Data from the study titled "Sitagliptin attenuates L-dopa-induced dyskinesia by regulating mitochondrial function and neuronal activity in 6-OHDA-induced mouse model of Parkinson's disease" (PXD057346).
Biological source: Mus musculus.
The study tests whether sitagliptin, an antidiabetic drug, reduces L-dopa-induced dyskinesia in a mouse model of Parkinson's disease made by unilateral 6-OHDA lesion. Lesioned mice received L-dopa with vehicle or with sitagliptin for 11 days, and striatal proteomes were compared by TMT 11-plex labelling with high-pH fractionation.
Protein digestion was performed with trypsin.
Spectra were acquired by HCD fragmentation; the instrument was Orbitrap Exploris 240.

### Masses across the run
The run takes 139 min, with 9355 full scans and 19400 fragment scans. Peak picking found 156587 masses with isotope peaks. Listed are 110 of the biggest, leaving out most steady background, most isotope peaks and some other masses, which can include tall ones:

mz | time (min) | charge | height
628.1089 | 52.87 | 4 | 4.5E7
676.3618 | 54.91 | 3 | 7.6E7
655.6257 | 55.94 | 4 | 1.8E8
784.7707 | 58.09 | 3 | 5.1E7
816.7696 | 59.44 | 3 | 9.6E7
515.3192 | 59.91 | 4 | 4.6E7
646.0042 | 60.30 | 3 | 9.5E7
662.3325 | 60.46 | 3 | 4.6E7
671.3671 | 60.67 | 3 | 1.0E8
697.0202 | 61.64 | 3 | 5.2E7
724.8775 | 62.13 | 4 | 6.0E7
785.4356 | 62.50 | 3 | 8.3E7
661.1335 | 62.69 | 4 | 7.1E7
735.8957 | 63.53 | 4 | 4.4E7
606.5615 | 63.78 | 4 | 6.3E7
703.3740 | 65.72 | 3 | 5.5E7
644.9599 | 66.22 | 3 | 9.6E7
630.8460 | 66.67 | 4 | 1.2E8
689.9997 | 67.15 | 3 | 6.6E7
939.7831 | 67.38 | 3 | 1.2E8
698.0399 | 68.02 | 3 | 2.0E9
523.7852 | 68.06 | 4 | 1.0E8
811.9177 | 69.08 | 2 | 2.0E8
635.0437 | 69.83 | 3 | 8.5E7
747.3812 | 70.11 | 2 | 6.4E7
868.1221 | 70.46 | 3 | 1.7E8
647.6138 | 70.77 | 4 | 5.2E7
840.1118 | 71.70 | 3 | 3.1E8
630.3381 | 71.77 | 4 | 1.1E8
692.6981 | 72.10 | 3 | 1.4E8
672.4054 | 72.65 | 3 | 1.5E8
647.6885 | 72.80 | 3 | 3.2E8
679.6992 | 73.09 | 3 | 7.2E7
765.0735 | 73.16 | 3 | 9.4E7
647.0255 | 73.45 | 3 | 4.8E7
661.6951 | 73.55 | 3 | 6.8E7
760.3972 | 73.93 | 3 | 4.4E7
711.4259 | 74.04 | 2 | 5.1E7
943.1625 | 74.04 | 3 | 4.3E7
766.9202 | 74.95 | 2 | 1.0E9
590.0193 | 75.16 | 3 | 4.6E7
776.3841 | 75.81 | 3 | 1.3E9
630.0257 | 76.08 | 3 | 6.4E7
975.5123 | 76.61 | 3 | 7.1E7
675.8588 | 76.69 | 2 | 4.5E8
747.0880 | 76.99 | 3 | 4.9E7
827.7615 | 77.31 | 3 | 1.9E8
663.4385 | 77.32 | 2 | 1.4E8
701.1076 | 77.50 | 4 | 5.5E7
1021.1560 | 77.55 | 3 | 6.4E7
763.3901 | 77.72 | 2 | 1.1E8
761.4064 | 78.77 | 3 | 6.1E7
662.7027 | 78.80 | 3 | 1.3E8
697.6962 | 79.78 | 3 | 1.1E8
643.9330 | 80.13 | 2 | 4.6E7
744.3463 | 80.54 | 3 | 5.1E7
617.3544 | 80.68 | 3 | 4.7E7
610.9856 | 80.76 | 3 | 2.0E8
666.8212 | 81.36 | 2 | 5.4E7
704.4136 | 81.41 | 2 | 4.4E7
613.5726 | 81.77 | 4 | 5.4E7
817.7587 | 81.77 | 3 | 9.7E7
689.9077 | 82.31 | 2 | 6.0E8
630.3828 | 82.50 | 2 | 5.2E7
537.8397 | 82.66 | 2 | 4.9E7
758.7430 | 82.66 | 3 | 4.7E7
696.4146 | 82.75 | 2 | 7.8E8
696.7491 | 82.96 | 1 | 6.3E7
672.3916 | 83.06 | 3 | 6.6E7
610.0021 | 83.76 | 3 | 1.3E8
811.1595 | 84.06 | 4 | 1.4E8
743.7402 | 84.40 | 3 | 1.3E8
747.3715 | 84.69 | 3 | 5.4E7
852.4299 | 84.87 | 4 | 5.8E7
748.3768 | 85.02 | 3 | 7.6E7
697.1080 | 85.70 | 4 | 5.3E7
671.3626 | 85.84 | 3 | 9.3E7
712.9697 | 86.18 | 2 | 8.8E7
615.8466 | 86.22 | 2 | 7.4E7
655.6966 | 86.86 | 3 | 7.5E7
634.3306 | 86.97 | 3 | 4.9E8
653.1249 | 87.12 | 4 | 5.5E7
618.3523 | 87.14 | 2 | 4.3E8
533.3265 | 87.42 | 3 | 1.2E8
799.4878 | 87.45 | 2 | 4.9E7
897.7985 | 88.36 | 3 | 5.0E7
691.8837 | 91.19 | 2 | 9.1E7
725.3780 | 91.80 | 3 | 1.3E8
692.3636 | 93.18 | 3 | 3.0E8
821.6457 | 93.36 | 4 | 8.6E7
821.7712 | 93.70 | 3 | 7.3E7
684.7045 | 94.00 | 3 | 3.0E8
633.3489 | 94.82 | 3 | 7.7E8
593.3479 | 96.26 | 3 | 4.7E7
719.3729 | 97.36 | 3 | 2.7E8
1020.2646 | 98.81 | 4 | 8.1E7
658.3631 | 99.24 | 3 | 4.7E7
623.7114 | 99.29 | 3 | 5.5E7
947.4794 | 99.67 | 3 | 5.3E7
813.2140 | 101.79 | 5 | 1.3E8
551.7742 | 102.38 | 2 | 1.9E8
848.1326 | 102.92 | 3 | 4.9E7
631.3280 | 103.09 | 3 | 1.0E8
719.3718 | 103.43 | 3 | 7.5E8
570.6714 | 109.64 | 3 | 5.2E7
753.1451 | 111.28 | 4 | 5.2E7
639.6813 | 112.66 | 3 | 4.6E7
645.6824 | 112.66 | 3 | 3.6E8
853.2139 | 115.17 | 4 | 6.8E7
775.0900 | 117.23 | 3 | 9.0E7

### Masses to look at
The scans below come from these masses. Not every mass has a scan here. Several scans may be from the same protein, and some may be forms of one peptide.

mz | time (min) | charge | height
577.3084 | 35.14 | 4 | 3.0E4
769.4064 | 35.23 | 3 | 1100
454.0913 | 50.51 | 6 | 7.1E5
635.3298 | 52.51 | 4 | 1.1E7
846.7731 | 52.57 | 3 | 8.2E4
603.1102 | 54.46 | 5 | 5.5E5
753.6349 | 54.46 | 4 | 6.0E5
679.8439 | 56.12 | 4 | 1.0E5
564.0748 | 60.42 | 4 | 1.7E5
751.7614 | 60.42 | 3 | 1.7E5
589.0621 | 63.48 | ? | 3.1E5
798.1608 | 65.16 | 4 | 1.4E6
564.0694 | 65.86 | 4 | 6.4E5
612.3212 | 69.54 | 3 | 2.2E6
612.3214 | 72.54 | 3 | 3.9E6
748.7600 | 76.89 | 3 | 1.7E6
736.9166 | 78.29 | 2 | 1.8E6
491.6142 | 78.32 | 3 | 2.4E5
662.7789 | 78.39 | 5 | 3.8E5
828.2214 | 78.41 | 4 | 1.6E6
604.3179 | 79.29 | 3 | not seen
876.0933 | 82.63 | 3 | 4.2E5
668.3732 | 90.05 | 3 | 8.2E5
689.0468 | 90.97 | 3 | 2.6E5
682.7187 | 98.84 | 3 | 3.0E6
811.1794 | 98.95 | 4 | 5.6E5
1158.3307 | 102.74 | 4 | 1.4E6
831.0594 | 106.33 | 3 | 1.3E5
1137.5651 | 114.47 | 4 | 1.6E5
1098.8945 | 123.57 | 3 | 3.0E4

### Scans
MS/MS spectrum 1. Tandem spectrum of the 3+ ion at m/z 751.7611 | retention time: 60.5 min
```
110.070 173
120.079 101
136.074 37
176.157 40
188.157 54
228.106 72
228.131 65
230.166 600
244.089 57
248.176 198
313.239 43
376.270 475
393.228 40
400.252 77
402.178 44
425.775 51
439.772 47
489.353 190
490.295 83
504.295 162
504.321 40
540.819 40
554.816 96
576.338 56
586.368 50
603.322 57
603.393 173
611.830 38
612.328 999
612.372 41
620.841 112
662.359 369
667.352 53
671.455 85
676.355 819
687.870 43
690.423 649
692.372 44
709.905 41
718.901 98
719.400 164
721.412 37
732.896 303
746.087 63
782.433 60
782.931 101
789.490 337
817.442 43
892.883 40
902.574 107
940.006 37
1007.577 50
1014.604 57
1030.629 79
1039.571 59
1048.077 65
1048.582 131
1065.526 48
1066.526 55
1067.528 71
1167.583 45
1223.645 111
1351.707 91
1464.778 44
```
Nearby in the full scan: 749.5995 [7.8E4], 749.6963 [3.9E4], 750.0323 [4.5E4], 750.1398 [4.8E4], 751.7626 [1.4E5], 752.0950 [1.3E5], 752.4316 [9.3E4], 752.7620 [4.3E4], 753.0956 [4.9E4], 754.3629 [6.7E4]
Best match: (tmt)-YK(tmt)QETDQLVSNLK(tmt)
Chance of being right: 0.99
Protein: Unconventional myosin-Va (Myo5a, Q99104)
Ions assigned: 376.27 is y1, 489.35 is y2, 603.39 is y3, 690.42 is y4, 789.49 is y5, 902.57 is y6, 1030.63 is y7, 393.23 is b1, 439.77 is b3++, 1007.58 is b4, 504.30 is b4++, 554.82 is b5++, 1223.65 is b6, 612.33 is b6++, 1351.71 is b7, 676.36 is b7++, 1464.78 is b8, 732.90 is b8++, 782.43 is b9++, 586.37 is y3-NH3, 603.32 is b6-H2O++, 667.35 is b7-H2O++, 746.09 is precursor-NH3+++, 228.13 is internal NL, 244.09 is internal DQ, 136.07 is imm. Y, 230.17 is tag ion, 782.93 is b9++ isotope

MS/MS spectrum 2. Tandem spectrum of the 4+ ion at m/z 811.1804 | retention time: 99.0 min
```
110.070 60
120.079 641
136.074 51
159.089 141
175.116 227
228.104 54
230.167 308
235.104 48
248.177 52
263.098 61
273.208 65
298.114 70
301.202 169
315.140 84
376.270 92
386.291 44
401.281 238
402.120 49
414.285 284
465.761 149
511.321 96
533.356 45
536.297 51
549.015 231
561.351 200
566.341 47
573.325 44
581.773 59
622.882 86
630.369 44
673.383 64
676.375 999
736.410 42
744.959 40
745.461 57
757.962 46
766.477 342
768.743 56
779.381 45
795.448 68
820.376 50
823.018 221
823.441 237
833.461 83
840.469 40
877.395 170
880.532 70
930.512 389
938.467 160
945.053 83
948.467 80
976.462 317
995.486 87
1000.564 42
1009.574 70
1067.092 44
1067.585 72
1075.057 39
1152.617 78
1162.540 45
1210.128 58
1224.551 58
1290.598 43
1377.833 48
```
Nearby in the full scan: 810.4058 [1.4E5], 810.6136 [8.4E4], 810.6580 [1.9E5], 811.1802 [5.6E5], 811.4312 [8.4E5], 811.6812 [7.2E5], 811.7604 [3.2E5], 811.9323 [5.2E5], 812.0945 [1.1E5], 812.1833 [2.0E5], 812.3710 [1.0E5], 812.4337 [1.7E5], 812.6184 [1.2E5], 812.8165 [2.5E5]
Best match: (tmt)-ALFDFN(deam)GNDEEDLPFK(tmt)K(tmt)GDILR
Chance of being right: 0.99
Protein: Adapter molecule crk (Crk, Q64010)
Ions assigned: 175.12 is y1, 401.28 is y3, 573.33 is y5, 766.48 is y9++, 511.32 is y9+++, 823.02 is y10++, 549.02 is y10+++, 880.53 is y11++, 945.05 is y12++, 630.37 is y12+++, 1009.57 is y13++, 673.38 is y13+++, 1067.09 is y14++, 1152.62 is y16++, 768.74 is y16+++, 1210.13 is y17++, 301.20 is b1, 414.29 is b2, 561.35 is b3, 676.38 is b4, 823.44 is b5, 938.47 is b6, 995.49 is b7, 1224.55 is b9, 757.96 is y9-NH3++, 1000.56 is y13-H2O++, 273.21 is a1, 386.29 is a2, 533.36 is a3, 795.45 is a5, 235.10 is internal FD-CO, 263.10 is internal FD, 402.12 is internal N(deam)GND, 120.08 is imm. F, 230.17 is tag ion, 1067.59 is y14++ isotope

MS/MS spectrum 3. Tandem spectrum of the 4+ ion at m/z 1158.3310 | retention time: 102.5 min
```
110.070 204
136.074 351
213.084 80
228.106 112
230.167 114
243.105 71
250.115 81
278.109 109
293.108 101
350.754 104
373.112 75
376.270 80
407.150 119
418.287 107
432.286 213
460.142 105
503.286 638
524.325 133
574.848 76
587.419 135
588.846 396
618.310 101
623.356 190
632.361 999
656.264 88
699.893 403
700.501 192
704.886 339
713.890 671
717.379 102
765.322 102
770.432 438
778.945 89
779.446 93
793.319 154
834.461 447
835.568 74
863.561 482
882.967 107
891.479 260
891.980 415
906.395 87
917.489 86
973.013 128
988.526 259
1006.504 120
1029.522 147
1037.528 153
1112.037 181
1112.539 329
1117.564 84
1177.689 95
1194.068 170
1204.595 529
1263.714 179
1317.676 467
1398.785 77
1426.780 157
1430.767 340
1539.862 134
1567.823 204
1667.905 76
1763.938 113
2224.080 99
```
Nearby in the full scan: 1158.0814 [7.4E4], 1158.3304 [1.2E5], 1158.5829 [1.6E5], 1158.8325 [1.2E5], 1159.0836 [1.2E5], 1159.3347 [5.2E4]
Best match: (tmt)-K(tmt)LYPSESYLQNYEVAYPDC(cam)SPVHLISEASLVDLNTR selected as M+1
Chance of being right: 0.99
Protein: Mitochondrial amidoxime reducing component 2 (Mtarc2, Q922Q1)
Ions assigned: 503.29 is y4, 618.31 is y5, 717.38 is y6, 917.49 is y8, 988.53 is y9, 1117.56 is y10, 1204.60 is y11, 1317.68 is y12, 1430.77 is y13, 1567.82 is y14, 1763.94 is y16, 1112.04 is y20++, 587.42 is b1, 700.50 is b2, 350.75 is b2++, 863.56 is b3, 432.29 is b3++, 524.33 is b5++, 588.85 is b6++, 1263.71 is b7, 632.36 is b7++, 1426.78 is b8, 713.89 is b8++, 1539.86 is b9, 770.43 is b9++, 1667.91 is b10, 834.46 is b10++, 891.48 is b11++, 973.01 is b12++, 1037.53 is b13++, 623.36 is b7-H2O++, 704.89 is b8-H2O++, 882.97 is b11-NH3++, 835.57 is a3, 1398.79 is a8, 213.08 is internal PD, 243.11 is internal QN, 250.12 is internal NY-CO, 278.11 is internal NY, 293.11 is internal YE, 373.11 is internal PDC(cam), 407.15 is internal NYE, 460.14 is internal PDC(cam)S, 656.26 is internal PDC(cam)SPV, 110.07 is imm. H, 136.07 is imm. Y, 230.17 is tag ion, 891.98 is b11++ isotope, 1112.54 is y20++ isotope

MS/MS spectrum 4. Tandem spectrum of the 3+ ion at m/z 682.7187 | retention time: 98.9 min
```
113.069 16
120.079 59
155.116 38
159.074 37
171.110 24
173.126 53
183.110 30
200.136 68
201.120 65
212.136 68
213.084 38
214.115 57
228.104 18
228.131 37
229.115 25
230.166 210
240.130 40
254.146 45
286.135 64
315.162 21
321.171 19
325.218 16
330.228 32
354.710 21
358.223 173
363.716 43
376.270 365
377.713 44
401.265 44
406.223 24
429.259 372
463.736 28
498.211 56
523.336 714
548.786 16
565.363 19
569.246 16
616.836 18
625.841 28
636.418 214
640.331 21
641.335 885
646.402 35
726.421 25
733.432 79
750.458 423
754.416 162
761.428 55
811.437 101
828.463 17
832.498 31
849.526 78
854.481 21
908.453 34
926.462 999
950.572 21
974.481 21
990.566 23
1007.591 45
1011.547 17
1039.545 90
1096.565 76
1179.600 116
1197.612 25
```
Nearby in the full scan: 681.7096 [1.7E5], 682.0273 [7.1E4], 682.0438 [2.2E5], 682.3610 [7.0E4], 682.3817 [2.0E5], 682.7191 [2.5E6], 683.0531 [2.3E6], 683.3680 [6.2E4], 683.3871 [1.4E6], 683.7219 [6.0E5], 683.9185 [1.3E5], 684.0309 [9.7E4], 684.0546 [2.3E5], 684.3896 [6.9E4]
Best match: (tmt)-QAPDIGDLGTVNLFK(tmt)
Chance of being right: 0.99
Protein: Mediator of RNA polymerase II transcription subunit 17 (Med17, Q8VCD5)
Ions assigned: 376.27 is y1, 523.34 is y2, 636.42 is y3, 750.46 is y4, 849.53 is y5, 950.57 is y6, 1007.59 is y7, 358.22 is b1, 429.26 is b2, 641.34 is b4, 754.42 is b5, 811.44 is b6, 926.46 is b7, 1039.55 is b8, 1096.57 is b9, 1197.61 is b10, 733.43 is y4-NH3, 832.50 is y5-NH3, 990.57 is y7-NH3, 908.45 is b7-H2O, 1179.60 is b10-H2O, 330.23 is a1, 401.27 is a2, 726.42 is a5, 1011.55 is a8, 159.07 is internal GT, 171.11 is internal IG, 173.13 is internal TV-CO, 183.11 is internal TV-H2O, 200.14 is internal NL-CO, 201.12 is internal TV, 213.08 is internal PD, 214.12 is internal VN, 228.13 is internal NL, 229.12 is internal DI, 286.14 is internal DIG, 315.16 is internal TVN, 498.21 is internal PDIGD, 120.08 is imm. F, 230.17 is tag ion

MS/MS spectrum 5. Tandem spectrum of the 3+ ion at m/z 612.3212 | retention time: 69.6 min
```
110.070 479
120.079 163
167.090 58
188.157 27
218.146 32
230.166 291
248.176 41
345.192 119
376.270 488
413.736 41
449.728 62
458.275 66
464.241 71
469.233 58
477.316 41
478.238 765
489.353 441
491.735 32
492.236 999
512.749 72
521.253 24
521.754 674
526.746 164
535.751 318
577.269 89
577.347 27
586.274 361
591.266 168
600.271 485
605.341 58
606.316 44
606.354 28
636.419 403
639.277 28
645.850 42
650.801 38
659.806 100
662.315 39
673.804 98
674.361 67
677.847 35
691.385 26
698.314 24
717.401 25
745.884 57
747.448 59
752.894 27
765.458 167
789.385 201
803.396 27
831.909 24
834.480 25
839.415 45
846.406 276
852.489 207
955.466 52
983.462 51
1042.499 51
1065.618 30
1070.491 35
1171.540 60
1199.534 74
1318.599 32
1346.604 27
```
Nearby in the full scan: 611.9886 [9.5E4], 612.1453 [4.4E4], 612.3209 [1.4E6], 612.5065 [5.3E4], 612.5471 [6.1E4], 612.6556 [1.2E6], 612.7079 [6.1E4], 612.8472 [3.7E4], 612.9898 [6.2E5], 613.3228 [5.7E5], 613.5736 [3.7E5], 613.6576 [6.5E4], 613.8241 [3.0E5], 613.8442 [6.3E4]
Best match: (tmt)-DLFS(-h2o)DGHSEFLK(tmt)
Chance of being right: 0.65
Other contenders: (tmt)-DLFSD(-h2o)GHSEFLK(tmt), probability 0.25
Protein: Protein disulfide-isomerase A3 (Pdia3, P27773)
Ions assigned, assuming the first: 376.27 is y1, 489.35 is y2, 636.42 is y3, 765.46 is y4, 852.49 is y5, 745.88 is y11++, 345.19 is b1, 458.28 is b2, 605.34 is b3, 674.36 is b4, 789.39 is b5, 846.41 is b6, 983.46 is b7, 492.24 is b7++, 1070.49 is b8, 535.75 is b8++, 1199.53 is b9, 600.27 is b9++, 1346.60 is b10, 673.80 is b10++, 747.45 is y4-H2O, 834.48 is y5-H2O, 526.75 is b8-H2O++, 591.27 is b9-H2O++, 577.35 is a3, 955.47 is a7, 1042.50 is a8, 1171.54 is a9, 1318.60 is a10, 606.32 is precursor-H2O+++, 110.07 is imm. H, 120.08 is imm. F, 230.17 is tag ion

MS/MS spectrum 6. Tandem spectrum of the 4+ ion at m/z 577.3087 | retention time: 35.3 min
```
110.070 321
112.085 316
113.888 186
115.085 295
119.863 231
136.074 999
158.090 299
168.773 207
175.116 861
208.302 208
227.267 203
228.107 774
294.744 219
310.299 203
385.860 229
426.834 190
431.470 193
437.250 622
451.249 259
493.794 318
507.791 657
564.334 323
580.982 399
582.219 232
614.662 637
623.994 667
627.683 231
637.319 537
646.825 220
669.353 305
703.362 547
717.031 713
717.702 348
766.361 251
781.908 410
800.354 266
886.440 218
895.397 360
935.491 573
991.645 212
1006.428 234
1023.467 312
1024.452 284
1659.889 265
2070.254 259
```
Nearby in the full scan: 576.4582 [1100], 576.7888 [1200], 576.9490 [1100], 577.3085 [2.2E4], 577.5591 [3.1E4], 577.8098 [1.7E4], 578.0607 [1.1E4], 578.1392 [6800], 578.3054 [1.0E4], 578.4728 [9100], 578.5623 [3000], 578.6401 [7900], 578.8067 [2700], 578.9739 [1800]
Best match: (tmt)-SRQGSGVILRQEEAEYVR
Chance of being right: 0.99
Protein: Adapter molecule crk (Crk, Q64010)
Ions assigned: 175.12 is y1, 437.25 is y3, 637.32 is y5, 766.36 is y6, 895.40 is y7, 1023.47 is y8, 646.83 is y10++, 703.36 is y11++, 451.25 is b7++, 507.79 is b8++, 564.33 is b9++, 580.98 is b14+++, 935.49 is b15++, 623.99 is b15+++, 158.09 is y1-NH3, 1006.43 is y8-NH3, 112.09 is imm. R-NH3, 136.07 is imm. Y

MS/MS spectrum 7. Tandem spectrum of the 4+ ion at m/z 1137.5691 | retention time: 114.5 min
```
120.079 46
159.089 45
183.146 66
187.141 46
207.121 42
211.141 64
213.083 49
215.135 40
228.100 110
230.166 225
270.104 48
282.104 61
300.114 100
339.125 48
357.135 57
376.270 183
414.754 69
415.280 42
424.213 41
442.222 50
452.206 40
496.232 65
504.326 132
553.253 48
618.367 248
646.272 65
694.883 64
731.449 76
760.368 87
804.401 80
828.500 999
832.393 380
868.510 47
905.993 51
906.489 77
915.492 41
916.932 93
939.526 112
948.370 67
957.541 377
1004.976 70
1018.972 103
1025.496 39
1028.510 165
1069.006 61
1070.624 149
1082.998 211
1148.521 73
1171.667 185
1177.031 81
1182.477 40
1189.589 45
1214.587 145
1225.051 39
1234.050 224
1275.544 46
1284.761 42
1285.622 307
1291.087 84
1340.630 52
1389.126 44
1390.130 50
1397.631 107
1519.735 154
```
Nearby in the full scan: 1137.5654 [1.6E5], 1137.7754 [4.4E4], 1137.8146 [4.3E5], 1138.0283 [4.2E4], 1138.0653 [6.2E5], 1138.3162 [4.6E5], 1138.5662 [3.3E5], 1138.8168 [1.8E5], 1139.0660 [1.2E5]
Best match: (ac)-MEDGK(tmt)PVWAPHPTDGFQMGNIVDIGPDSLTIEPLNQK(tmt)
Chance of being right: 0.99
Protein: Unconventional myosin-VI (Myo6, Q64331)
Ions assigned: 376.27 is y1, 504.33 is y2, 618.37 is y3, 731.45 is y4, 828.50 is y5, 414.75 is y5++, 957.54 is y6, 1070.62 is y7, 1171.67 is y8, 1284.76 is y9, 832.39 is b5, 1028.51 is b7, 1214.59 is b8, 1285.62 is b9, 1519.74 is b11, 760.37 is b11++, 916.93 is b14++, 1018.97 is b16++, 1083.00 is b17++, 1148.52 is b18++, 1177.03 is b19++, 1234.05 is b20++, 1397.63 is b23++, 939.53 is y6-H2O, 1225.05 is b20-H2O++, 1389.13 is b23-NH3++, 804.40 is a5, 183.15 is internal PL-CO, 187.14 is internal LT-CO, 211.14 is internal PL, 213.08 is internal PD, 215.14 is internal LT, 270.10 is internal GPD, 282.10 is internal PDS-H2O, 300.11 is internal PDS, 357.14 is internal GPDS, 415.28 is internal GK(tmt), 442.22 is internal NIVD, 646.27 is internal PTDGFQ, 120.08 is imm. F, 159.09 is imm. W, 230.17 is tag ion

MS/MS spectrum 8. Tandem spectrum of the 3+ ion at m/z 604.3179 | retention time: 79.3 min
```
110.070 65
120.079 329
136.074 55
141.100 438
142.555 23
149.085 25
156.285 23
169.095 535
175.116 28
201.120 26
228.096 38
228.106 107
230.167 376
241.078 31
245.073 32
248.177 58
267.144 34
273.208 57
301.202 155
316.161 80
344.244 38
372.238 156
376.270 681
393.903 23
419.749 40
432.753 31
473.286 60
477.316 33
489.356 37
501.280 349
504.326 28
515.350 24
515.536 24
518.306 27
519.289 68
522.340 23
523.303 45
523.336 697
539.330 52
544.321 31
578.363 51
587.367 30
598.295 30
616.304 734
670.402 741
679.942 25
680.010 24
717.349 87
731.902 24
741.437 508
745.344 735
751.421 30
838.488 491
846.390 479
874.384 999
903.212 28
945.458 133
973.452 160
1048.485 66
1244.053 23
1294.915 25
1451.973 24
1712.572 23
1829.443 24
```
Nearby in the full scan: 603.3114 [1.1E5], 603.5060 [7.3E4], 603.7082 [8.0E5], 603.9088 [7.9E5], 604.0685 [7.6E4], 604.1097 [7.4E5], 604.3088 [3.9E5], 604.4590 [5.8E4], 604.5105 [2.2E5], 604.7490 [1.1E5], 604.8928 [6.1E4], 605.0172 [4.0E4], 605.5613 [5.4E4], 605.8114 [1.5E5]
Best match: (tmt)-AAEDEEVPAFFK(tmt)
Chance of being right: 0.99
Protein: Dihydropyrimidinase-related protein 2 (Dpysl2, A0AAQ4VMY7)
Ions assigned: 376.27 is y1, 523.34 is y2, 670.40 is y3, 741.44 is y4, 838.49 is y5, 419.75 is y5++, 301.20 is b1, 372.24 is b2, 501.28 is b3, 616.30 is b4, 745.34 is b5, 874.38 is b6, 973.45 is b7, 598.30 is b4-H2O, 273.21 is a1, 344.24 is a2, 473.29 is a3, 717.35 is a5, 846.39 is a6, 945.46 is a7, 141.10 is internal PA-CO, 169.10 is internal PA, 245.07 is internal ED, 316.16 is internal PAF, 120.08 is imm. F, 230.17 is tag ion

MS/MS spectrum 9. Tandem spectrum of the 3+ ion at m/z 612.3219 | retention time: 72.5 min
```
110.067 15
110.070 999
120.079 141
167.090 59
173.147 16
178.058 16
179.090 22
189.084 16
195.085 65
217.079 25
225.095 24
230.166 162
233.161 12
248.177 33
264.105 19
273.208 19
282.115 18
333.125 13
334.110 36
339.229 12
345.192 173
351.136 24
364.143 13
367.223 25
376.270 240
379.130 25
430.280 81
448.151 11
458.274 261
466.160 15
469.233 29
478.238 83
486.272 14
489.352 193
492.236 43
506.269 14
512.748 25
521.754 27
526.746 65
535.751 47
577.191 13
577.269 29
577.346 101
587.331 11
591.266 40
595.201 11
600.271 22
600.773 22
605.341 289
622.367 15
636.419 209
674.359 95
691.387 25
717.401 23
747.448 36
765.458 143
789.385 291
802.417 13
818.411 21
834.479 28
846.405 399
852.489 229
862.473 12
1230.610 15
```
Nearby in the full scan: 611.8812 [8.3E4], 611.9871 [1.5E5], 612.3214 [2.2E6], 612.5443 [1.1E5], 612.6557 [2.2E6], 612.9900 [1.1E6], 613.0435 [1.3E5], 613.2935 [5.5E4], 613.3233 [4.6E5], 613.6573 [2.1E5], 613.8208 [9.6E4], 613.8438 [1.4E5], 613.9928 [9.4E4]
Best match: (tmt)-DLFS(-h2o)DGHSEFLK(tmt)
Chance of being right: 0.70
Other contenders: (tmt)-DLFSD(-h2o)GHSEFLK(tmt), probability 0.20
Protein: Protein disulfide-isomerase A3 (Pdia3, P27773)
Ions assigned, assuming the first: 376.27 is y1, 489.35 is y2, 636.42 is y3, 765.46 is y4, 852.49 is y5, 1230.61 is y9, 345.19 is b1, 458.27 is b2, 605.34 is b3, 674.36 is b4, 789.39 is b5, 846.41 is b6, 492.24 is b7++, 535.75 is b8++, 600.27 is b9++, 747.45 is y4-H2O, 834.48 is y5-H2O, 486.27 is y6-H2O++, 587.33 is b3-H2O, 526.75 is b8-H2O++, 591.27 is b9-H2O++, 430.28 is a2, 577.35 is a3, 818.41 is a6, 167.09 is internal GH-CO, 189.08 is internal SE-CO, 195.09 is internal GH, 217.08 is internal SE, 225.10 is internal HS, 264.11 is internal GHS-H2O, 282.12 is internal GHS, 364.14 is internal SEF, 379.13 is internal S(-h2o)DGH, 110.07 is imm. H, 120.08 is imm. F, 230.17 is tag ion, 600.77 is b9++ isotope

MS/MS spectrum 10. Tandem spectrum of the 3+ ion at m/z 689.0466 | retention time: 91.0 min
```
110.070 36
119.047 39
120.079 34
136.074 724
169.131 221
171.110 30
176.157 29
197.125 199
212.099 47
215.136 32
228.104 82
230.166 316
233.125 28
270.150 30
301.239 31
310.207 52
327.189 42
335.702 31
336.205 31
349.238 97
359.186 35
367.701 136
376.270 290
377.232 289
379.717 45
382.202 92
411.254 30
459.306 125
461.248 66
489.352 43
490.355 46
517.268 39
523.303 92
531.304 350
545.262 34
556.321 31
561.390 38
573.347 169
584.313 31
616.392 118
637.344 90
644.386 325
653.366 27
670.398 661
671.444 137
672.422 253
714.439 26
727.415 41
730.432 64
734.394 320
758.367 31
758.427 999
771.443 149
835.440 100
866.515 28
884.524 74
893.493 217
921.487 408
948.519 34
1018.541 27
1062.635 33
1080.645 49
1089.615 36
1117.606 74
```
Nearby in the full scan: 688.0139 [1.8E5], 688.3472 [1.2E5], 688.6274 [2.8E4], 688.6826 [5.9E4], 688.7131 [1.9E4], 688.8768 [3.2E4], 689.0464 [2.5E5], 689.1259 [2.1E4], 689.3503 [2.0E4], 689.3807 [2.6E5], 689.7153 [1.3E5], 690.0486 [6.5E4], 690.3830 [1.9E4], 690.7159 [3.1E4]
Best match: (tmt)-FPGINYPVLTPNM(ox)K(tmt)
Chance of being right: 0.99
Protein: Hydroxymethylglutaryl-CoA lyase, mitochondrial (Hmgcl, P38060)
Ions assigned: 376.27 is y1, 523.30 is y2, 637.34 is y3, 734.39 is y4, 367.70 is y4++, 835.44 is y5, 948.52 is y6, 377.23 is b1, 531.30 is b3, 644.39 is b4, 758.43 is b5, 921.49 is b6, 1018.54 is b7, 1117.61 is b8, 459.31 is y2-CH4SO, 573.35 is y3-CH4SO, 670.40 is y4-CH4SO, 335.70 is y4-CH4SO++, 359.19 is y4-NH3++, 771.44 is y5-CH4SO, 884.52 is y6-CH4SO, 1080.65 is y8-CH4SO, 349.24 is a1, 616.39 is a4, 730.43 is a5, 893.49 is a6, 1089.62 is a8, 169.13 is internal PV-CO, 171.11 is internal GI, 197.13 is internal PV, 212.10 is internal PN, 215.14 is internal LT, 310.21 is internal PVL, 382.20 is internal PGIN, 411.25 is internal PVLT, 545.26 is internal PGINY, 120.08 is imm. F, 136.07 is imm. Y, 230.17 is tag ion

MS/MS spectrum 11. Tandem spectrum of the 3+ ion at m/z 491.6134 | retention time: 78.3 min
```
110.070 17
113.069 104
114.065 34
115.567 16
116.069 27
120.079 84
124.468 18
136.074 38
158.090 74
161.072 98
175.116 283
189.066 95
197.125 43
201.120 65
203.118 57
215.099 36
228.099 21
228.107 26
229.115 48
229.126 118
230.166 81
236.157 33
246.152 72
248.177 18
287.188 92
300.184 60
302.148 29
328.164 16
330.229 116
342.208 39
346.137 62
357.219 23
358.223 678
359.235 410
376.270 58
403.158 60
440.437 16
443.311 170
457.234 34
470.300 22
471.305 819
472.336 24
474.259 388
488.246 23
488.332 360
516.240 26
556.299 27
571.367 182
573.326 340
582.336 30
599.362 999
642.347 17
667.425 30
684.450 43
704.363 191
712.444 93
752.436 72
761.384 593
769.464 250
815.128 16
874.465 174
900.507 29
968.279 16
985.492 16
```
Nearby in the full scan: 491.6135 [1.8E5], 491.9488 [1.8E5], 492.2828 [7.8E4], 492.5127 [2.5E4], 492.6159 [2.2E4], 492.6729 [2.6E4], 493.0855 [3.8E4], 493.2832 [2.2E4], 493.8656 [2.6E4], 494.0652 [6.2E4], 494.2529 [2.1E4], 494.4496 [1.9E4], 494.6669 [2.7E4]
Best match: (tmt)-GALQLGMVDIAR
Chance of being right: 0.99
Protein: HECT domain E3 ubiquitin protein ligase 4 (Hectd4, E9Q2E4)
Ions assigned: 175.12 is y1, 246.15 is y2, 359.24 is y3, 474.26 is y4, 573.33 is y5, 704.36 is y6, 761.38 is y7, 874.47 is y8, 287.19 is b1, 358.22 is b2, 471.31 is b3, 599.36 is b4, 712.44 is b5, 769.46 is b6, 900.51 is b7, 158.09 is y1-NH3, 229.13 is y2-NH3, 342.21 is y3-NH3, 457.23 is y4-NH3, 556.30 is y5-NH3, 985.49 is y9-NH3, 582.34 is b4-NH3, 752.44 is b6-NH3, 330.23 is a2, 443.31 is a3, 571.37 is a4, 684.45 is a5, 161.07 is internal GM-CO, 189.07 is internal GM, 201.12 is internal DI-CO, 215.10 is internal VD, 229.12 is internal DI, 302.15 is internal LGM, 346.14 is internal MVD, 403.16 is internal GMVD, 230.17 is tag ion

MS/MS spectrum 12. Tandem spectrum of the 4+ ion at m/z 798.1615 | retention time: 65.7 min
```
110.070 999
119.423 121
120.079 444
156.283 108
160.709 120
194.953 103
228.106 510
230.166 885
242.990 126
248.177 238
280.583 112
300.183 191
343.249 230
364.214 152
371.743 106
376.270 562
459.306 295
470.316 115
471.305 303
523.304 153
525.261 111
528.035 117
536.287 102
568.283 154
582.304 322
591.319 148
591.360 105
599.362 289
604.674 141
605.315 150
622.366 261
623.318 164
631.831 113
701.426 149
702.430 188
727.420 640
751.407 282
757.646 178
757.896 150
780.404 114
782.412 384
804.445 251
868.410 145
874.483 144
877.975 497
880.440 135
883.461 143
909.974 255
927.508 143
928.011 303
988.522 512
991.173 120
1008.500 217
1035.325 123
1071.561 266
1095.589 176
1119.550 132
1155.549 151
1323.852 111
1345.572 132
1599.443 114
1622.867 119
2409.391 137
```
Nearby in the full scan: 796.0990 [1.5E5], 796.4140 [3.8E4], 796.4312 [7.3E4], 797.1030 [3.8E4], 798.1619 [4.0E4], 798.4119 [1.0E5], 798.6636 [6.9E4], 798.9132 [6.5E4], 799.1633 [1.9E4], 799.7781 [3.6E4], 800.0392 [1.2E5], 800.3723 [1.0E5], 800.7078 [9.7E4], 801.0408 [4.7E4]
Best match: (tmt)-LQQQFNM(ox)HVFK(tmt)LEQEEYM(ox)K(tmt)
Chance of being right: 0.99
Protein: Unconventional myosin-Va (Myo5a, Q99104)
Ions assigned: 376.27 is y1, 523.30 is y2, 909.97 is y10++, 343.25 is b1, 471.31 is b2, 599.36 is b3, 727.42 is b4, 874.48 is b5, 988.52 is b6, 459.31 is y2-CH4SO, 622.37 is y3-CH4SO, 751.41 is y4-CH4SO, 1008.50 is y6-CH4SO, 877.98 is y10-CH4SO++, 1071.56 is b7-CH4SO, 110.07 is imm. H, 120.08 is imm. F, 230.17 is tag ion

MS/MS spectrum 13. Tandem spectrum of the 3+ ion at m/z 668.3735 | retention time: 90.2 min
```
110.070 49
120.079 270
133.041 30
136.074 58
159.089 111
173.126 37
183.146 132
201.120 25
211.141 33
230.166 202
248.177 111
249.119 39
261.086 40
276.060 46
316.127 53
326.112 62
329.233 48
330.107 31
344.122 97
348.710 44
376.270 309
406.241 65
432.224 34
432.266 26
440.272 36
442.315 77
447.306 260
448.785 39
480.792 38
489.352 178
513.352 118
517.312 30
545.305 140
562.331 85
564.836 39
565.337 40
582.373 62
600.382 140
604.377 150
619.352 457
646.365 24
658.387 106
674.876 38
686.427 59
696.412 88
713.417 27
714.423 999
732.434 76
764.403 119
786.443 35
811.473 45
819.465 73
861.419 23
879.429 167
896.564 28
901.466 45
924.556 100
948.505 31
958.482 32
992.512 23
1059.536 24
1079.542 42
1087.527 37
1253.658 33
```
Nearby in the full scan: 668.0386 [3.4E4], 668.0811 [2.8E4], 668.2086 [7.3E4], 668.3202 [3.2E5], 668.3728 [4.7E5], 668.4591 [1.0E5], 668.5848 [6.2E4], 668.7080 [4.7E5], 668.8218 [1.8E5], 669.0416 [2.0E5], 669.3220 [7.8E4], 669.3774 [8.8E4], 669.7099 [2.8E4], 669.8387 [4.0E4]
Best match: (tmt)-VLASNPIMESIGN(deam)AK(tmt)
Chance of being right: 0.99
Protein: Unconventional myosin-Va (Myo5a, Q99104)
Ions assigned: 376.27 is y1, 447.31 is y2, 562.33 is y3, 619.35 is y4, 732.43 is y5, 819.47 is y6, 948.51 is y7, 1079.54 is y8, 329.23 is b1, 442.32 is b2, 513.35 is b3, 600.38 is b4, 714.42 is b5, 811.47 is b6, 924.56 is b7, 545.31 is y3-NH3, 582.37 is b4-H2O, 696.41 is b5-H2O, 1253.66 is b10-H2O, 686.43 is a5, 896.56 is a7, 173.13 is internal SI-CO, 183.15 is internal PI-CO, 201.12 is internal SI, 211.14 is internal PI, 261.09 is internal ME, 230.17 is tag ion

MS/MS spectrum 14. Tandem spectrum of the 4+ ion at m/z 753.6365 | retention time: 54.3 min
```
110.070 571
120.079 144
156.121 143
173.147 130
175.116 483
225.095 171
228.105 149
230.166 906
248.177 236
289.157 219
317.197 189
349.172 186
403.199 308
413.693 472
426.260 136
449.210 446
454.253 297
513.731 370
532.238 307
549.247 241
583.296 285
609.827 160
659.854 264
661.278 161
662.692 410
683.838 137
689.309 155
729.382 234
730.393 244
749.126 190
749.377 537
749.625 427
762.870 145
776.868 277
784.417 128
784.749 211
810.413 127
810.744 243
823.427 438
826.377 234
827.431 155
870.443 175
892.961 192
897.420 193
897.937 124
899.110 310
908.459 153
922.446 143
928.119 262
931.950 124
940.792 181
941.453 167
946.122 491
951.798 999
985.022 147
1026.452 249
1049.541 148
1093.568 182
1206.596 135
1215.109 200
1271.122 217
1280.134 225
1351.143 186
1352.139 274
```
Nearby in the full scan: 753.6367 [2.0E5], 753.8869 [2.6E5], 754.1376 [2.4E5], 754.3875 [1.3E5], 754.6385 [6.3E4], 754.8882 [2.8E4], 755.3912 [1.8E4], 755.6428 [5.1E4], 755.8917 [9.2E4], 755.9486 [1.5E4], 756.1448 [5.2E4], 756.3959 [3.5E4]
Best match: (tmt)-SHENEAEALRGEIQSLK(tmt)EENNR
Chance of being right: 0.99
Protein: Unconventional myosin-Va (Myo5a, Q99104)
Ions assigned: 175.12 is y1, 289.16 is y2, 403.20 is y3, 532.24 is y4, 661.28 is y5, 609.83 is y8++, 730.39 is y10++, 823.43 is y12++, 662.69 is y15+++, 1093.57 is y17++, 729.38 is y17+++, 1215.11 is y19++, 810.41 is y19+++, 899.11 is y21+++, 317.20 is b1, 454.25 is b2, 583.30 is b3, 349.17 is b4++, 826.38 is b5, 413.69 is b5++, 897.42 is b6, 449.21 is b6++, 1026.45 is b7, 513.73 is b7++, 549.25 is b8++, 683.84 is b10++, 776.87 is b12++, 784.42 is b17+++, 827.43 is b18+++, 870.44 is b19+++, 908.46 is b20+++, 892.96 is y13-NH3++, 985.02 is y15-NH3++, 1049.54 is y16-NH3++, 1206.60 is y19-NH3++, 1271.12 is y20-NH3++, 931.95 is b15-H2O++, 426.26 is a2, 749.13 is precursor-H2O++++, 749.38 is precursor-NH3++++, 110.07 is imm. H, 230.17 is tag ion, 749.63 is precursor-NH3++++ isotope, 784.75 is b17+++ isotope, 810.74 is y19+++ isotope

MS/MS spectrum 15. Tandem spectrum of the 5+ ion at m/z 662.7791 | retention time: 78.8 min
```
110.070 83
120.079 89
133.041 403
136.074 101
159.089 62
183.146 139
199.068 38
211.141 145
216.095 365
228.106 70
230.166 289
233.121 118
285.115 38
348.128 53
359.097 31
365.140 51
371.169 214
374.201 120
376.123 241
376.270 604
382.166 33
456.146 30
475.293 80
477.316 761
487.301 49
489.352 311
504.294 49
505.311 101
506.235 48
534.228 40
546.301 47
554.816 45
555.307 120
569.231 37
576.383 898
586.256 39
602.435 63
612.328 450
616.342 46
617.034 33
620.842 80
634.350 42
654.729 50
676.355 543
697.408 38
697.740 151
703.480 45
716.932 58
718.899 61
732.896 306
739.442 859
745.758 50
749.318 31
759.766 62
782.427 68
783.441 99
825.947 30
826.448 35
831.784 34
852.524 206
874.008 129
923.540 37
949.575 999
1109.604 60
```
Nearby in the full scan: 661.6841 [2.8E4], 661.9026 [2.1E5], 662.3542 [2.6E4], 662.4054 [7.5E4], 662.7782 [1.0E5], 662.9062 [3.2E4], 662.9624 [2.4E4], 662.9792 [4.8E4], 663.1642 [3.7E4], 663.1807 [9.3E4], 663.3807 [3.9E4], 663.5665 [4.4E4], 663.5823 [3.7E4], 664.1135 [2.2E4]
Relative to scan 1, the neutral mass is about 1056.60 Da heavier. Shared peaks include that scan's b4++, b5++, b6++, b7++, b8++, b9++, y1 and y2.
Best match: (tmt)-YK(tmt)QETDQLVSNLK(tmt)EENTLLK(tmt)
Chance of being right: 0.99
Protein: Unconventional myosin-Va (Myo5a, Q99104)
Ions assigned: 376.27 is y1, 489.35 is y2, 602.44 is y3, 703.48 is y4, 716.93 is y8++, 874.01 is y11++, 923.54 is y12++, 504.29 is b4++, 554.82 is b5++, 612.33 is b6++, 676.36 is b7++, 732.90 is b8++, 782.43 is b9++, 825.95 is b10++, 745.76 is b13+++, 831.78 is b15+++, 546.30 is b5-NH3++, 616.34 is internal K(tmt)EE, 136.07 is imm. Y, 230.17 is tag ion, 826.45 is b10++ isotope

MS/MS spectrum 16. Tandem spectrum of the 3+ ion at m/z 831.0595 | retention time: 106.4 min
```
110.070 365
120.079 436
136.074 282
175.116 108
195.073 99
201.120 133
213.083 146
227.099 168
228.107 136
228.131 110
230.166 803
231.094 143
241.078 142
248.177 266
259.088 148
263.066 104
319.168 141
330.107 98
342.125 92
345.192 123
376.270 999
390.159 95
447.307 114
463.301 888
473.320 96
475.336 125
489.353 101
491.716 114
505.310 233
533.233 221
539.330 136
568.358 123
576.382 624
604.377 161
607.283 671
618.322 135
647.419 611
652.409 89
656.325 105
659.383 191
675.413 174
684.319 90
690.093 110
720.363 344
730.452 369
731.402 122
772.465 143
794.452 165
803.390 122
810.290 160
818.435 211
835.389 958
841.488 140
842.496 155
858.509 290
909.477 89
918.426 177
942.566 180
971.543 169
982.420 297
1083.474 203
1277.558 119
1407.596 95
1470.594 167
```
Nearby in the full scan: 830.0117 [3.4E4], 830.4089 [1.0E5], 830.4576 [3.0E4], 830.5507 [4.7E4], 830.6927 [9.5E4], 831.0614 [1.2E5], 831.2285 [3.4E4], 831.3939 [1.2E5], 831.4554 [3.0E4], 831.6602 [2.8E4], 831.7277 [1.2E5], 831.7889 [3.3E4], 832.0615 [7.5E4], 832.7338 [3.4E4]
Best match: (tmt)-DFDLDM(ox)TEEEVQM(ox)ALSK(tmt)
Chance of being right: 0.99
Protein: BSD domain-containing protein 1 (Bsdc1, Q80Y55)
Ions assigned: 376.27 is y1, 463.30 is y2, 576.38 is y3, 647.42 is y4, 794.45 is y5, 345.19 is b1, 607.28 is b3, 720.36 is b4, 835.39 is b5, 982.42 is b6, 1083.47 is b7, 1470.59 is b10, 730.45 is y5-CH4SO, 858.51 is y6-CH4SO, 918.43 is b6-CH4SO, 1277.56 is b9-CH4SO, 201.12 is internal LS, 213.08 is internal TE-H2O, 228.13 is internal VQ, 231.09 is internal TE, 241.08 is internal EE-H2O, 259.09 is internal EE, 263.07 is internal DM(ox), 120.08 is imm. F, 230.17 is tag ion

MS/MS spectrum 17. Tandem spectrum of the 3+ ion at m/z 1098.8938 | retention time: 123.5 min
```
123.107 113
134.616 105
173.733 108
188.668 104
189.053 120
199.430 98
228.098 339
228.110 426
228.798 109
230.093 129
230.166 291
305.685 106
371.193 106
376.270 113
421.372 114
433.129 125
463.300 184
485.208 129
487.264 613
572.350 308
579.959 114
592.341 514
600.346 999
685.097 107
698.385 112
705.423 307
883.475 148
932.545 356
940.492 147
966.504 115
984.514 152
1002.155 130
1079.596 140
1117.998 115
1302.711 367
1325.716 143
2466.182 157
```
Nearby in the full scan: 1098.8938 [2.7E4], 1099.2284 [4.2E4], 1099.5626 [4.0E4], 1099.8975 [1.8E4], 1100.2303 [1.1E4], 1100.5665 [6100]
Best match: (tmt)-EQIPWTLIDFYDNQPC(cam)INLIESK(tmt)
Chance of being right: 0.90
Protein: Unconventional myosin-Va (Myo5a, Q99104)
Ions assigned: 376.27 is y1, 463.30 is y2, 592.34 is y3, 705.42 is y4, 932.55 is y6, 1302.71 is y9, 487.26 is b2, 600.35 is b3, 883.48 is b5, 984.51 is b6, 1325.72 is b9, 966.50 is b6-H2O, 1079.60 is b7-H2O, 572.35 is a3, 485.21 is internal PC(cam)IN, 230.17 is tag ion

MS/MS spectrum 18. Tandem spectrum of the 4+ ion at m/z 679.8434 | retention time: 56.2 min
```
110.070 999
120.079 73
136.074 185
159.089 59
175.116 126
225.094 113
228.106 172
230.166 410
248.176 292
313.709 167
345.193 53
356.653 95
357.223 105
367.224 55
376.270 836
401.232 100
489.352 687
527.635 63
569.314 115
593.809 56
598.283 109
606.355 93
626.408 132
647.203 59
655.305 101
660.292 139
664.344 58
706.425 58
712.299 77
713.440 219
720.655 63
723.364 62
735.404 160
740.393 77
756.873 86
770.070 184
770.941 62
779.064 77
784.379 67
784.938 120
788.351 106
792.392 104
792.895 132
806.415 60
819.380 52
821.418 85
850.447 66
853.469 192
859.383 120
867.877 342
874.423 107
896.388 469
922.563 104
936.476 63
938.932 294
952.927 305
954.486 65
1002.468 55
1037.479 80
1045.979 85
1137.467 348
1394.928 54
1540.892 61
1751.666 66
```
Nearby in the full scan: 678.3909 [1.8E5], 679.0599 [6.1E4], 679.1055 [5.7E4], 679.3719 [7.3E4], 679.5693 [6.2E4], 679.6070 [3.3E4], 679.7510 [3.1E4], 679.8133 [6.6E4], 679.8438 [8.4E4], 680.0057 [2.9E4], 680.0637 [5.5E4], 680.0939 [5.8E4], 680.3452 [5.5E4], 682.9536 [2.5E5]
Best match: (tmt)-DGEEAGAYDGPRTADGIVSHLK(tmt)
Chance of being right: 0.99
Protein: Protein disulfide-isomerase A3 (Pdia3, P27773)
Ions assigned: 376.27 is y1, 489.35 is y2, 626.41 is y3, 313.71 is y3++, 713.44 is y4, 357.22 is y4++, 345.19 is b1, 660.29 is b4, 788.35 is b6, 859.38 is b7, 1137.47 is b9, 867.88 is b15++, 896.39 is b16++, 952.93 is b17++, 1002.47 is b18++, 1045.98 is b19++, 225.09 is internal SH, 598.28 is internal PRTADG, 110.07 is imm. H, 136.07 is imm. Y, 230.17 is tag ion

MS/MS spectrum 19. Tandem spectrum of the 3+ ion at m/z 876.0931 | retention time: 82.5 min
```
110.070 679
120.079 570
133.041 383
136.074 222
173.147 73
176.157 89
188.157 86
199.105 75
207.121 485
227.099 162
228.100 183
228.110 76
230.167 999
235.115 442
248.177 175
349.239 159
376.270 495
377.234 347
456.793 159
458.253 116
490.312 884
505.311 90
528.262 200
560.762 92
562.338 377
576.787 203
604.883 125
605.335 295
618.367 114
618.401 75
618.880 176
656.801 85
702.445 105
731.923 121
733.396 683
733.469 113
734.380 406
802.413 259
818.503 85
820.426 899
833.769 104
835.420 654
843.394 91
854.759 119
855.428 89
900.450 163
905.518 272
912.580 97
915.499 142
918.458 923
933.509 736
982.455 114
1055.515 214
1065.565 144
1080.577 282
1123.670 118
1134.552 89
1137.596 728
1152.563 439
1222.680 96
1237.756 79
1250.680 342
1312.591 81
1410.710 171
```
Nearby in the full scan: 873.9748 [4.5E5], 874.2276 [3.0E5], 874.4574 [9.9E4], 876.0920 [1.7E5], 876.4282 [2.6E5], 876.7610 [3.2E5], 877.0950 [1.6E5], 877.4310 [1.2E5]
Best match: (tmt)-FIQDSIFGLC(cam)PHM(ox)TEDNK(tmt)
Chance of being right: 0.99
Protein: Protein disulfide-isomerase A3 (Pdia3, P27773)
Ions assigned: 376.27 is y1, 490.31 is y2, 605.34 is y3, 734.38 is y4, 835.42 is y5, 982.46 is y6, 377.23 is b1, 618.37 is b3, 733.40 is b4, 820.43 is b5, 933.51 is b6, 1080.58 is b7, 1137.60 is b8, 1250.68 is b9, 1410.71 is b10, 918.46 is y6-CH4SO, 1055.52 is y7-CH4SO, 1152.56 is y8-CH4SO, 1312.59 is y9-CH4SO, 802.41 is b5-H2O, 915.50 is b6-H2O, 349.24 is a1, 905.52 is a6, 1222.68 is a9, 854.76 is precursor-CH4SO+++, 207.12 is internal PH-CO, 235.12 is internal PH, 110.07 is imm. H, 120.08 is imm. F, 133.04 is imm. C(cam), 230.17 is tag ion

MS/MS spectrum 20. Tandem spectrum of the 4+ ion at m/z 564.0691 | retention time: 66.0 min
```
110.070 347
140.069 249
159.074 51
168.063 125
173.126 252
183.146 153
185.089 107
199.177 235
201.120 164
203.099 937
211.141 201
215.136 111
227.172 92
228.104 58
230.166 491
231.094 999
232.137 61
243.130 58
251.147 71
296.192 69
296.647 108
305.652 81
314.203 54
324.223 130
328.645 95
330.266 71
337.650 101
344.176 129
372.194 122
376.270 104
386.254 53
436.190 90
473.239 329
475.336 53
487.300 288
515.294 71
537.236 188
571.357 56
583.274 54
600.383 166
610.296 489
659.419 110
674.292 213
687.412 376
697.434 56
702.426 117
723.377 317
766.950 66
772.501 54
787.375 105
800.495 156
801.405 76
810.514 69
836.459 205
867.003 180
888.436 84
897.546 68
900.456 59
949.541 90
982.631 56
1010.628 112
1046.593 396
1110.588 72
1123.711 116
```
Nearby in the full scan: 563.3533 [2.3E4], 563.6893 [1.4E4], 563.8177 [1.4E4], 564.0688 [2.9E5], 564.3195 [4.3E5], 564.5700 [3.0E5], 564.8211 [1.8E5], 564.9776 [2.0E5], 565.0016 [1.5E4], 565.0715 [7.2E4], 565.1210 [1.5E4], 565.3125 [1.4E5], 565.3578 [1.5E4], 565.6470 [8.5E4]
Best match: not identified

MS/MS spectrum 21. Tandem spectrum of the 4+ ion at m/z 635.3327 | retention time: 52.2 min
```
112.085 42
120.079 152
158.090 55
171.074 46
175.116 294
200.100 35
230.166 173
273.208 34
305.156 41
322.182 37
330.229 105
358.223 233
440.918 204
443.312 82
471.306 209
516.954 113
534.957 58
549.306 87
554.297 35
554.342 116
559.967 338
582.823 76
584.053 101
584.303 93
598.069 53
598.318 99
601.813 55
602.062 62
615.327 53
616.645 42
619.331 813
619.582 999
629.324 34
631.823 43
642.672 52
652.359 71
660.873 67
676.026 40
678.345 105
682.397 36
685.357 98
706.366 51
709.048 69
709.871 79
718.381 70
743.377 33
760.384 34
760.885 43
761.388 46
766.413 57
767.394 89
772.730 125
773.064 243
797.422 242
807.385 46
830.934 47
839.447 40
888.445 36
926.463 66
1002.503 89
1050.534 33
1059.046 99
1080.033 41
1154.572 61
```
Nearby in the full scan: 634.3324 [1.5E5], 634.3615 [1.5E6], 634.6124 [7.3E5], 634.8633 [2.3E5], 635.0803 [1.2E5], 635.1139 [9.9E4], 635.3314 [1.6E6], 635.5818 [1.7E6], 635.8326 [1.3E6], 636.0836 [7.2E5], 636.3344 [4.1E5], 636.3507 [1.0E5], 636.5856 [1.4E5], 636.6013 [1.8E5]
Best match: (tmt)-QLM(ox)QDELDRK(tmt)EEQVFR
Chance of being right: 0.99
Protein: Unconventional myosin-Va (Myo5a, Q99104)
Ions assigned: 175.12 is y1, 322.18 is y2, 549.31 is y4, 678.35 is y5, 807.39 is y6, 582.82 is y7++, 660.87 is y8++, 440.92 is y8+++, 718.38 is y9++, 516.95 is y10+++, 839.45 is y11++, 559.97 is y11+++, 358.22 is b1, 471.31 is b2, 158.09 is y1-NH3, 305.16 is y2-NH3, 652.36 is y8-NH3++, 709.87 is y9-NH3++, 766.41 is y10-NH3++, 830.93 is y11-NH3++, 888.45 is y12-NH3++, 554.34 is b3-CH4SO, 682.40 is b4-CH4SO, 797.42 is b5-CH4SO, 926.46 is b6-CH4SO, 1154.57 is b8-CH4SO, 1050.53 is b13-H2O++, 330.23 is a1, 443.31 is a2, 619.33 is precursor-CH4SO++++, 112.09 is imm. R-NH3, 120.08 is imm. F, 230.17 is tag ion, 619.58 is precursor-CH4SO++++ isotope

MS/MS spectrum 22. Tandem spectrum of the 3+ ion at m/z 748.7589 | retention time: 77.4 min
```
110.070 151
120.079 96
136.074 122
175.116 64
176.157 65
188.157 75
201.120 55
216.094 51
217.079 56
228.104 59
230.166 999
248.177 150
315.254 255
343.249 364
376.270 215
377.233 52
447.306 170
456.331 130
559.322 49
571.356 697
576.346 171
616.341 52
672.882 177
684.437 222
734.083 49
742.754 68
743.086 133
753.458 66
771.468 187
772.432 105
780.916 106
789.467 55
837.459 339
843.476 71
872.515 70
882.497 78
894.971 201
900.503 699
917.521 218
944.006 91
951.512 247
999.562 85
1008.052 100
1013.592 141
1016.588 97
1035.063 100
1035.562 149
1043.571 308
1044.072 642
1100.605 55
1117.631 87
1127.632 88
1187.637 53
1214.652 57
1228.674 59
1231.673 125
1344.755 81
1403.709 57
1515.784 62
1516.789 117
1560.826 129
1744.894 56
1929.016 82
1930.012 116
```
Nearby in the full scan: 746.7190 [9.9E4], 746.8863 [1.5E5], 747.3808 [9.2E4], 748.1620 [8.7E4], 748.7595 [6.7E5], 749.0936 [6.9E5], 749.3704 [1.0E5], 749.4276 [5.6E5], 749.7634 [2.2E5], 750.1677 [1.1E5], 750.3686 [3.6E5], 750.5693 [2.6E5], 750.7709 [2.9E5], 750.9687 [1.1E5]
Best match: (tmt)-LLDISELNTVGAGREAK(tmt)
Chance of being right: 0.99
Protein: Negative elongation factor A (Nelfa, Q8BG30)
Ions assigned: 376.27 is y1, 447.31 is y2, 576.35 is y3, 789.47 is y5, 917.52 is y7, 1016.59 is y8, 1117.63 is y9, 559.32 is y9++, 1231.67 is y10, 616.34 is y10++, 1344.76 is y11, 672.88 is y11++, 1560.83 is y13, 780.92 is y13++, 837.46 is y14++, 894.97 is y15++, 951.51 is y16++, 343.25 is b1, 456.33 is b2, 571.36 is b3, 684.44 is b4, 771.47 is b5, 1013.59 is b7, 1127.63 is b8, 1228.67 is b9, 772.43 is y5-NH3, 843.48 is y6-NH3, 900.50 is y7-NH3, 999.56 is y8-NH3, 1100.61 is y9-NH3, 1214.65 is y10-NH3, 753.46 is b5-H2O, 882.50 is b6-H2O, 315.25 is a1, 742.75 is precursor-H2O+++, 743.09 is precursor-NH3+++, 201.12 is internal IS, 216.09 is internal NT, 217.08 is internal SE, 230.17 is tag ion

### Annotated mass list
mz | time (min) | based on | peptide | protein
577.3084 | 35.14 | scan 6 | (tmt)-SRQGSGVILRQEEAEYVR | Crk
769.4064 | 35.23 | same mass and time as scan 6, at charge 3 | (tmt)-SRQGSGVILRQEEAEYVR | Crk
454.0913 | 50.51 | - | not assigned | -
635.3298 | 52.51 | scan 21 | (tmt)-QLM(ox)QDELDRK(tmt)EEQVFR | Myo5a
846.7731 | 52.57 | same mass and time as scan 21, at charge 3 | (tmt)-QLM(ox)QDELDRK(tmt)EEQVFR | Myo5a
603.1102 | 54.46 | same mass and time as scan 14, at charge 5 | (tmt)-SHENEAEALRGEIQSLK(tmt)EENNR | Myo5a
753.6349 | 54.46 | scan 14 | (tmt)-SHENEAEALRGEIQSLK(tmt)EENNR | Myo5a
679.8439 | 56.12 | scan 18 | (tmt)-DGEEAGAYDGPRTADGIVSHLK(tmt) | Pdia3
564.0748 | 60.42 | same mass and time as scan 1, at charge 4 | (tmt)-YK(tmt)QETDQLVSNLK(tmt) | Myo5a
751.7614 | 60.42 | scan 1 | (tmt)-YK(tmt)QETDQLVSNLK(tmt) | Myo5a
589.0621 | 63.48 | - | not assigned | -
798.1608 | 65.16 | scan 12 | (tmt)-LQQQFNM(ox)HVFK(tmt)LEQEEYM(ox)K(tmt) | Myo5a
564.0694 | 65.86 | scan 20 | not assigned | -
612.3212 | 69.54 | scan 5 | (tmt)-DLFS(-h2o)DGHSEFLK(tmt) (site uncertain) | Pdia3
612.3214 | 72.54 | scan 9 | (tmt)-DLFS(-h2o)DGHSEFLK(tmt) (site uncertain) | Pdia3
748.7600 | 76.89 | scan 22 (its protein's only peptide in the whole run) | (tmt)-LLDISELNTVGAGREAK(tmt) | Nelfa (rests on one peptide)
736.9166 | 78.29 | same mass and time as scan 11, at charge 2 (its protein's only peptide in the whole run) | (tmt)-GALQLGMVDIAR | Hectd4 (rests on one peptide)
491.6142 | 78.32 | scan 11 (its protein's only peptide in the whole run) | (tmt)-GALQLGMVDIAR | Hectd4 (rests on one peptide)
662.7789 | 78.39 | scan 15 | (tmt)-YK(tmt)QETDQLVSNLK(tmt)EENTLLK(tmt) | Myo5a
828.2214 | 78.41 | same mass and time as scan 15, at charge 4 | (tmt)-YK(tmt)QETDQLVSNLK(tmt)EENTLLK(tmt) | Myo5a
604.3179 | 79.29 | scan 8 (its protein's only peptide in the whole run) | (tmt)-AAEDEEVPAFFK(tmt) | Dpysl2 (rests on one peptide)
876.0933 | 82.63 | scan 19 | (tmt)-FIQDSIFGLC(cam)PHM(ox)TEDNK(tmt) | Pdia3
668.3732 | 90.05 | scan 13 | (tmt)-VLASNPIMESIGN(deam)AK(tmt) | Myo5a
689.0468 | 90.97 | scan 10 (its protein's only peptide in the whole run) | (tmt)-FPGINYPVLTPNM(ox)K(tmt) | Hmgcl (rests on one peptide)
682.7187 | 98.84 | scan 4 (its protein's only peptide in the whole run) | (tmt)-QAPDIGDLGTVNLFK(tmt) | Med17 (rests on one peptide)
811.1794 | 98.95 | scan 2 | (tmt)-ALFDFN(deam)GNDEEDLPFK(tmt)K(tmt)GDILR | Crk
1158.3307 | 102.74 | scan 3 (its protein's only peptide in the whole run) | (tmt)-K(tmt)LYPSESYLQNYEVAYPDC(cam)SPVHLISEASLVDLNTR selected as M+1 | Mtarc2 (rests on one peptide)
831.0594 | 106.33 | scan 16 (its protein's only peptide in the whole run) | (tmt)-DFDLDM(ox)TEEEVQM(ox)ALSK(tmt) | Bsdc1 (rests on one peptide)
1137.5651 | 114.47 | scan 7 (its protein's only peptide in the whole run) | (ac)-MEDGK(tmt)PVWAPHPTDGFQMGNIVDIGPDSLTIEPLNQK(tmt) | Myo6 (rests on one peptide)
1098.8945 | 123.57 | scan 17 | (tmt)-EQIPWTLIDFYDNQPC(cam)INLIESK(tmt) | Myo5a

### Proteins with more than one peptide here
- Scans 1, 12, 13, 14, 15, 17 and 21: 7 peptides of Unconventional myosin-Va (Myo5a, Q99104). These scans cover residues 196-210, 461-502, 1016-1035, 1170-1185 and 1332-1353 of its 1853 residues.
- Scans 2 and 6: 2 peptides of Adapter molecule crk (Crk, Q64010). These scans cover residues 121-160 of its 304 residues.
- Scans 5, 9, 18 and 19: 3 peptides of Protein disulfide-isomerase A3 (Pdia3, P27773). These scans cover residues 108-129, 162-173 and 235-252 of its 505 residues.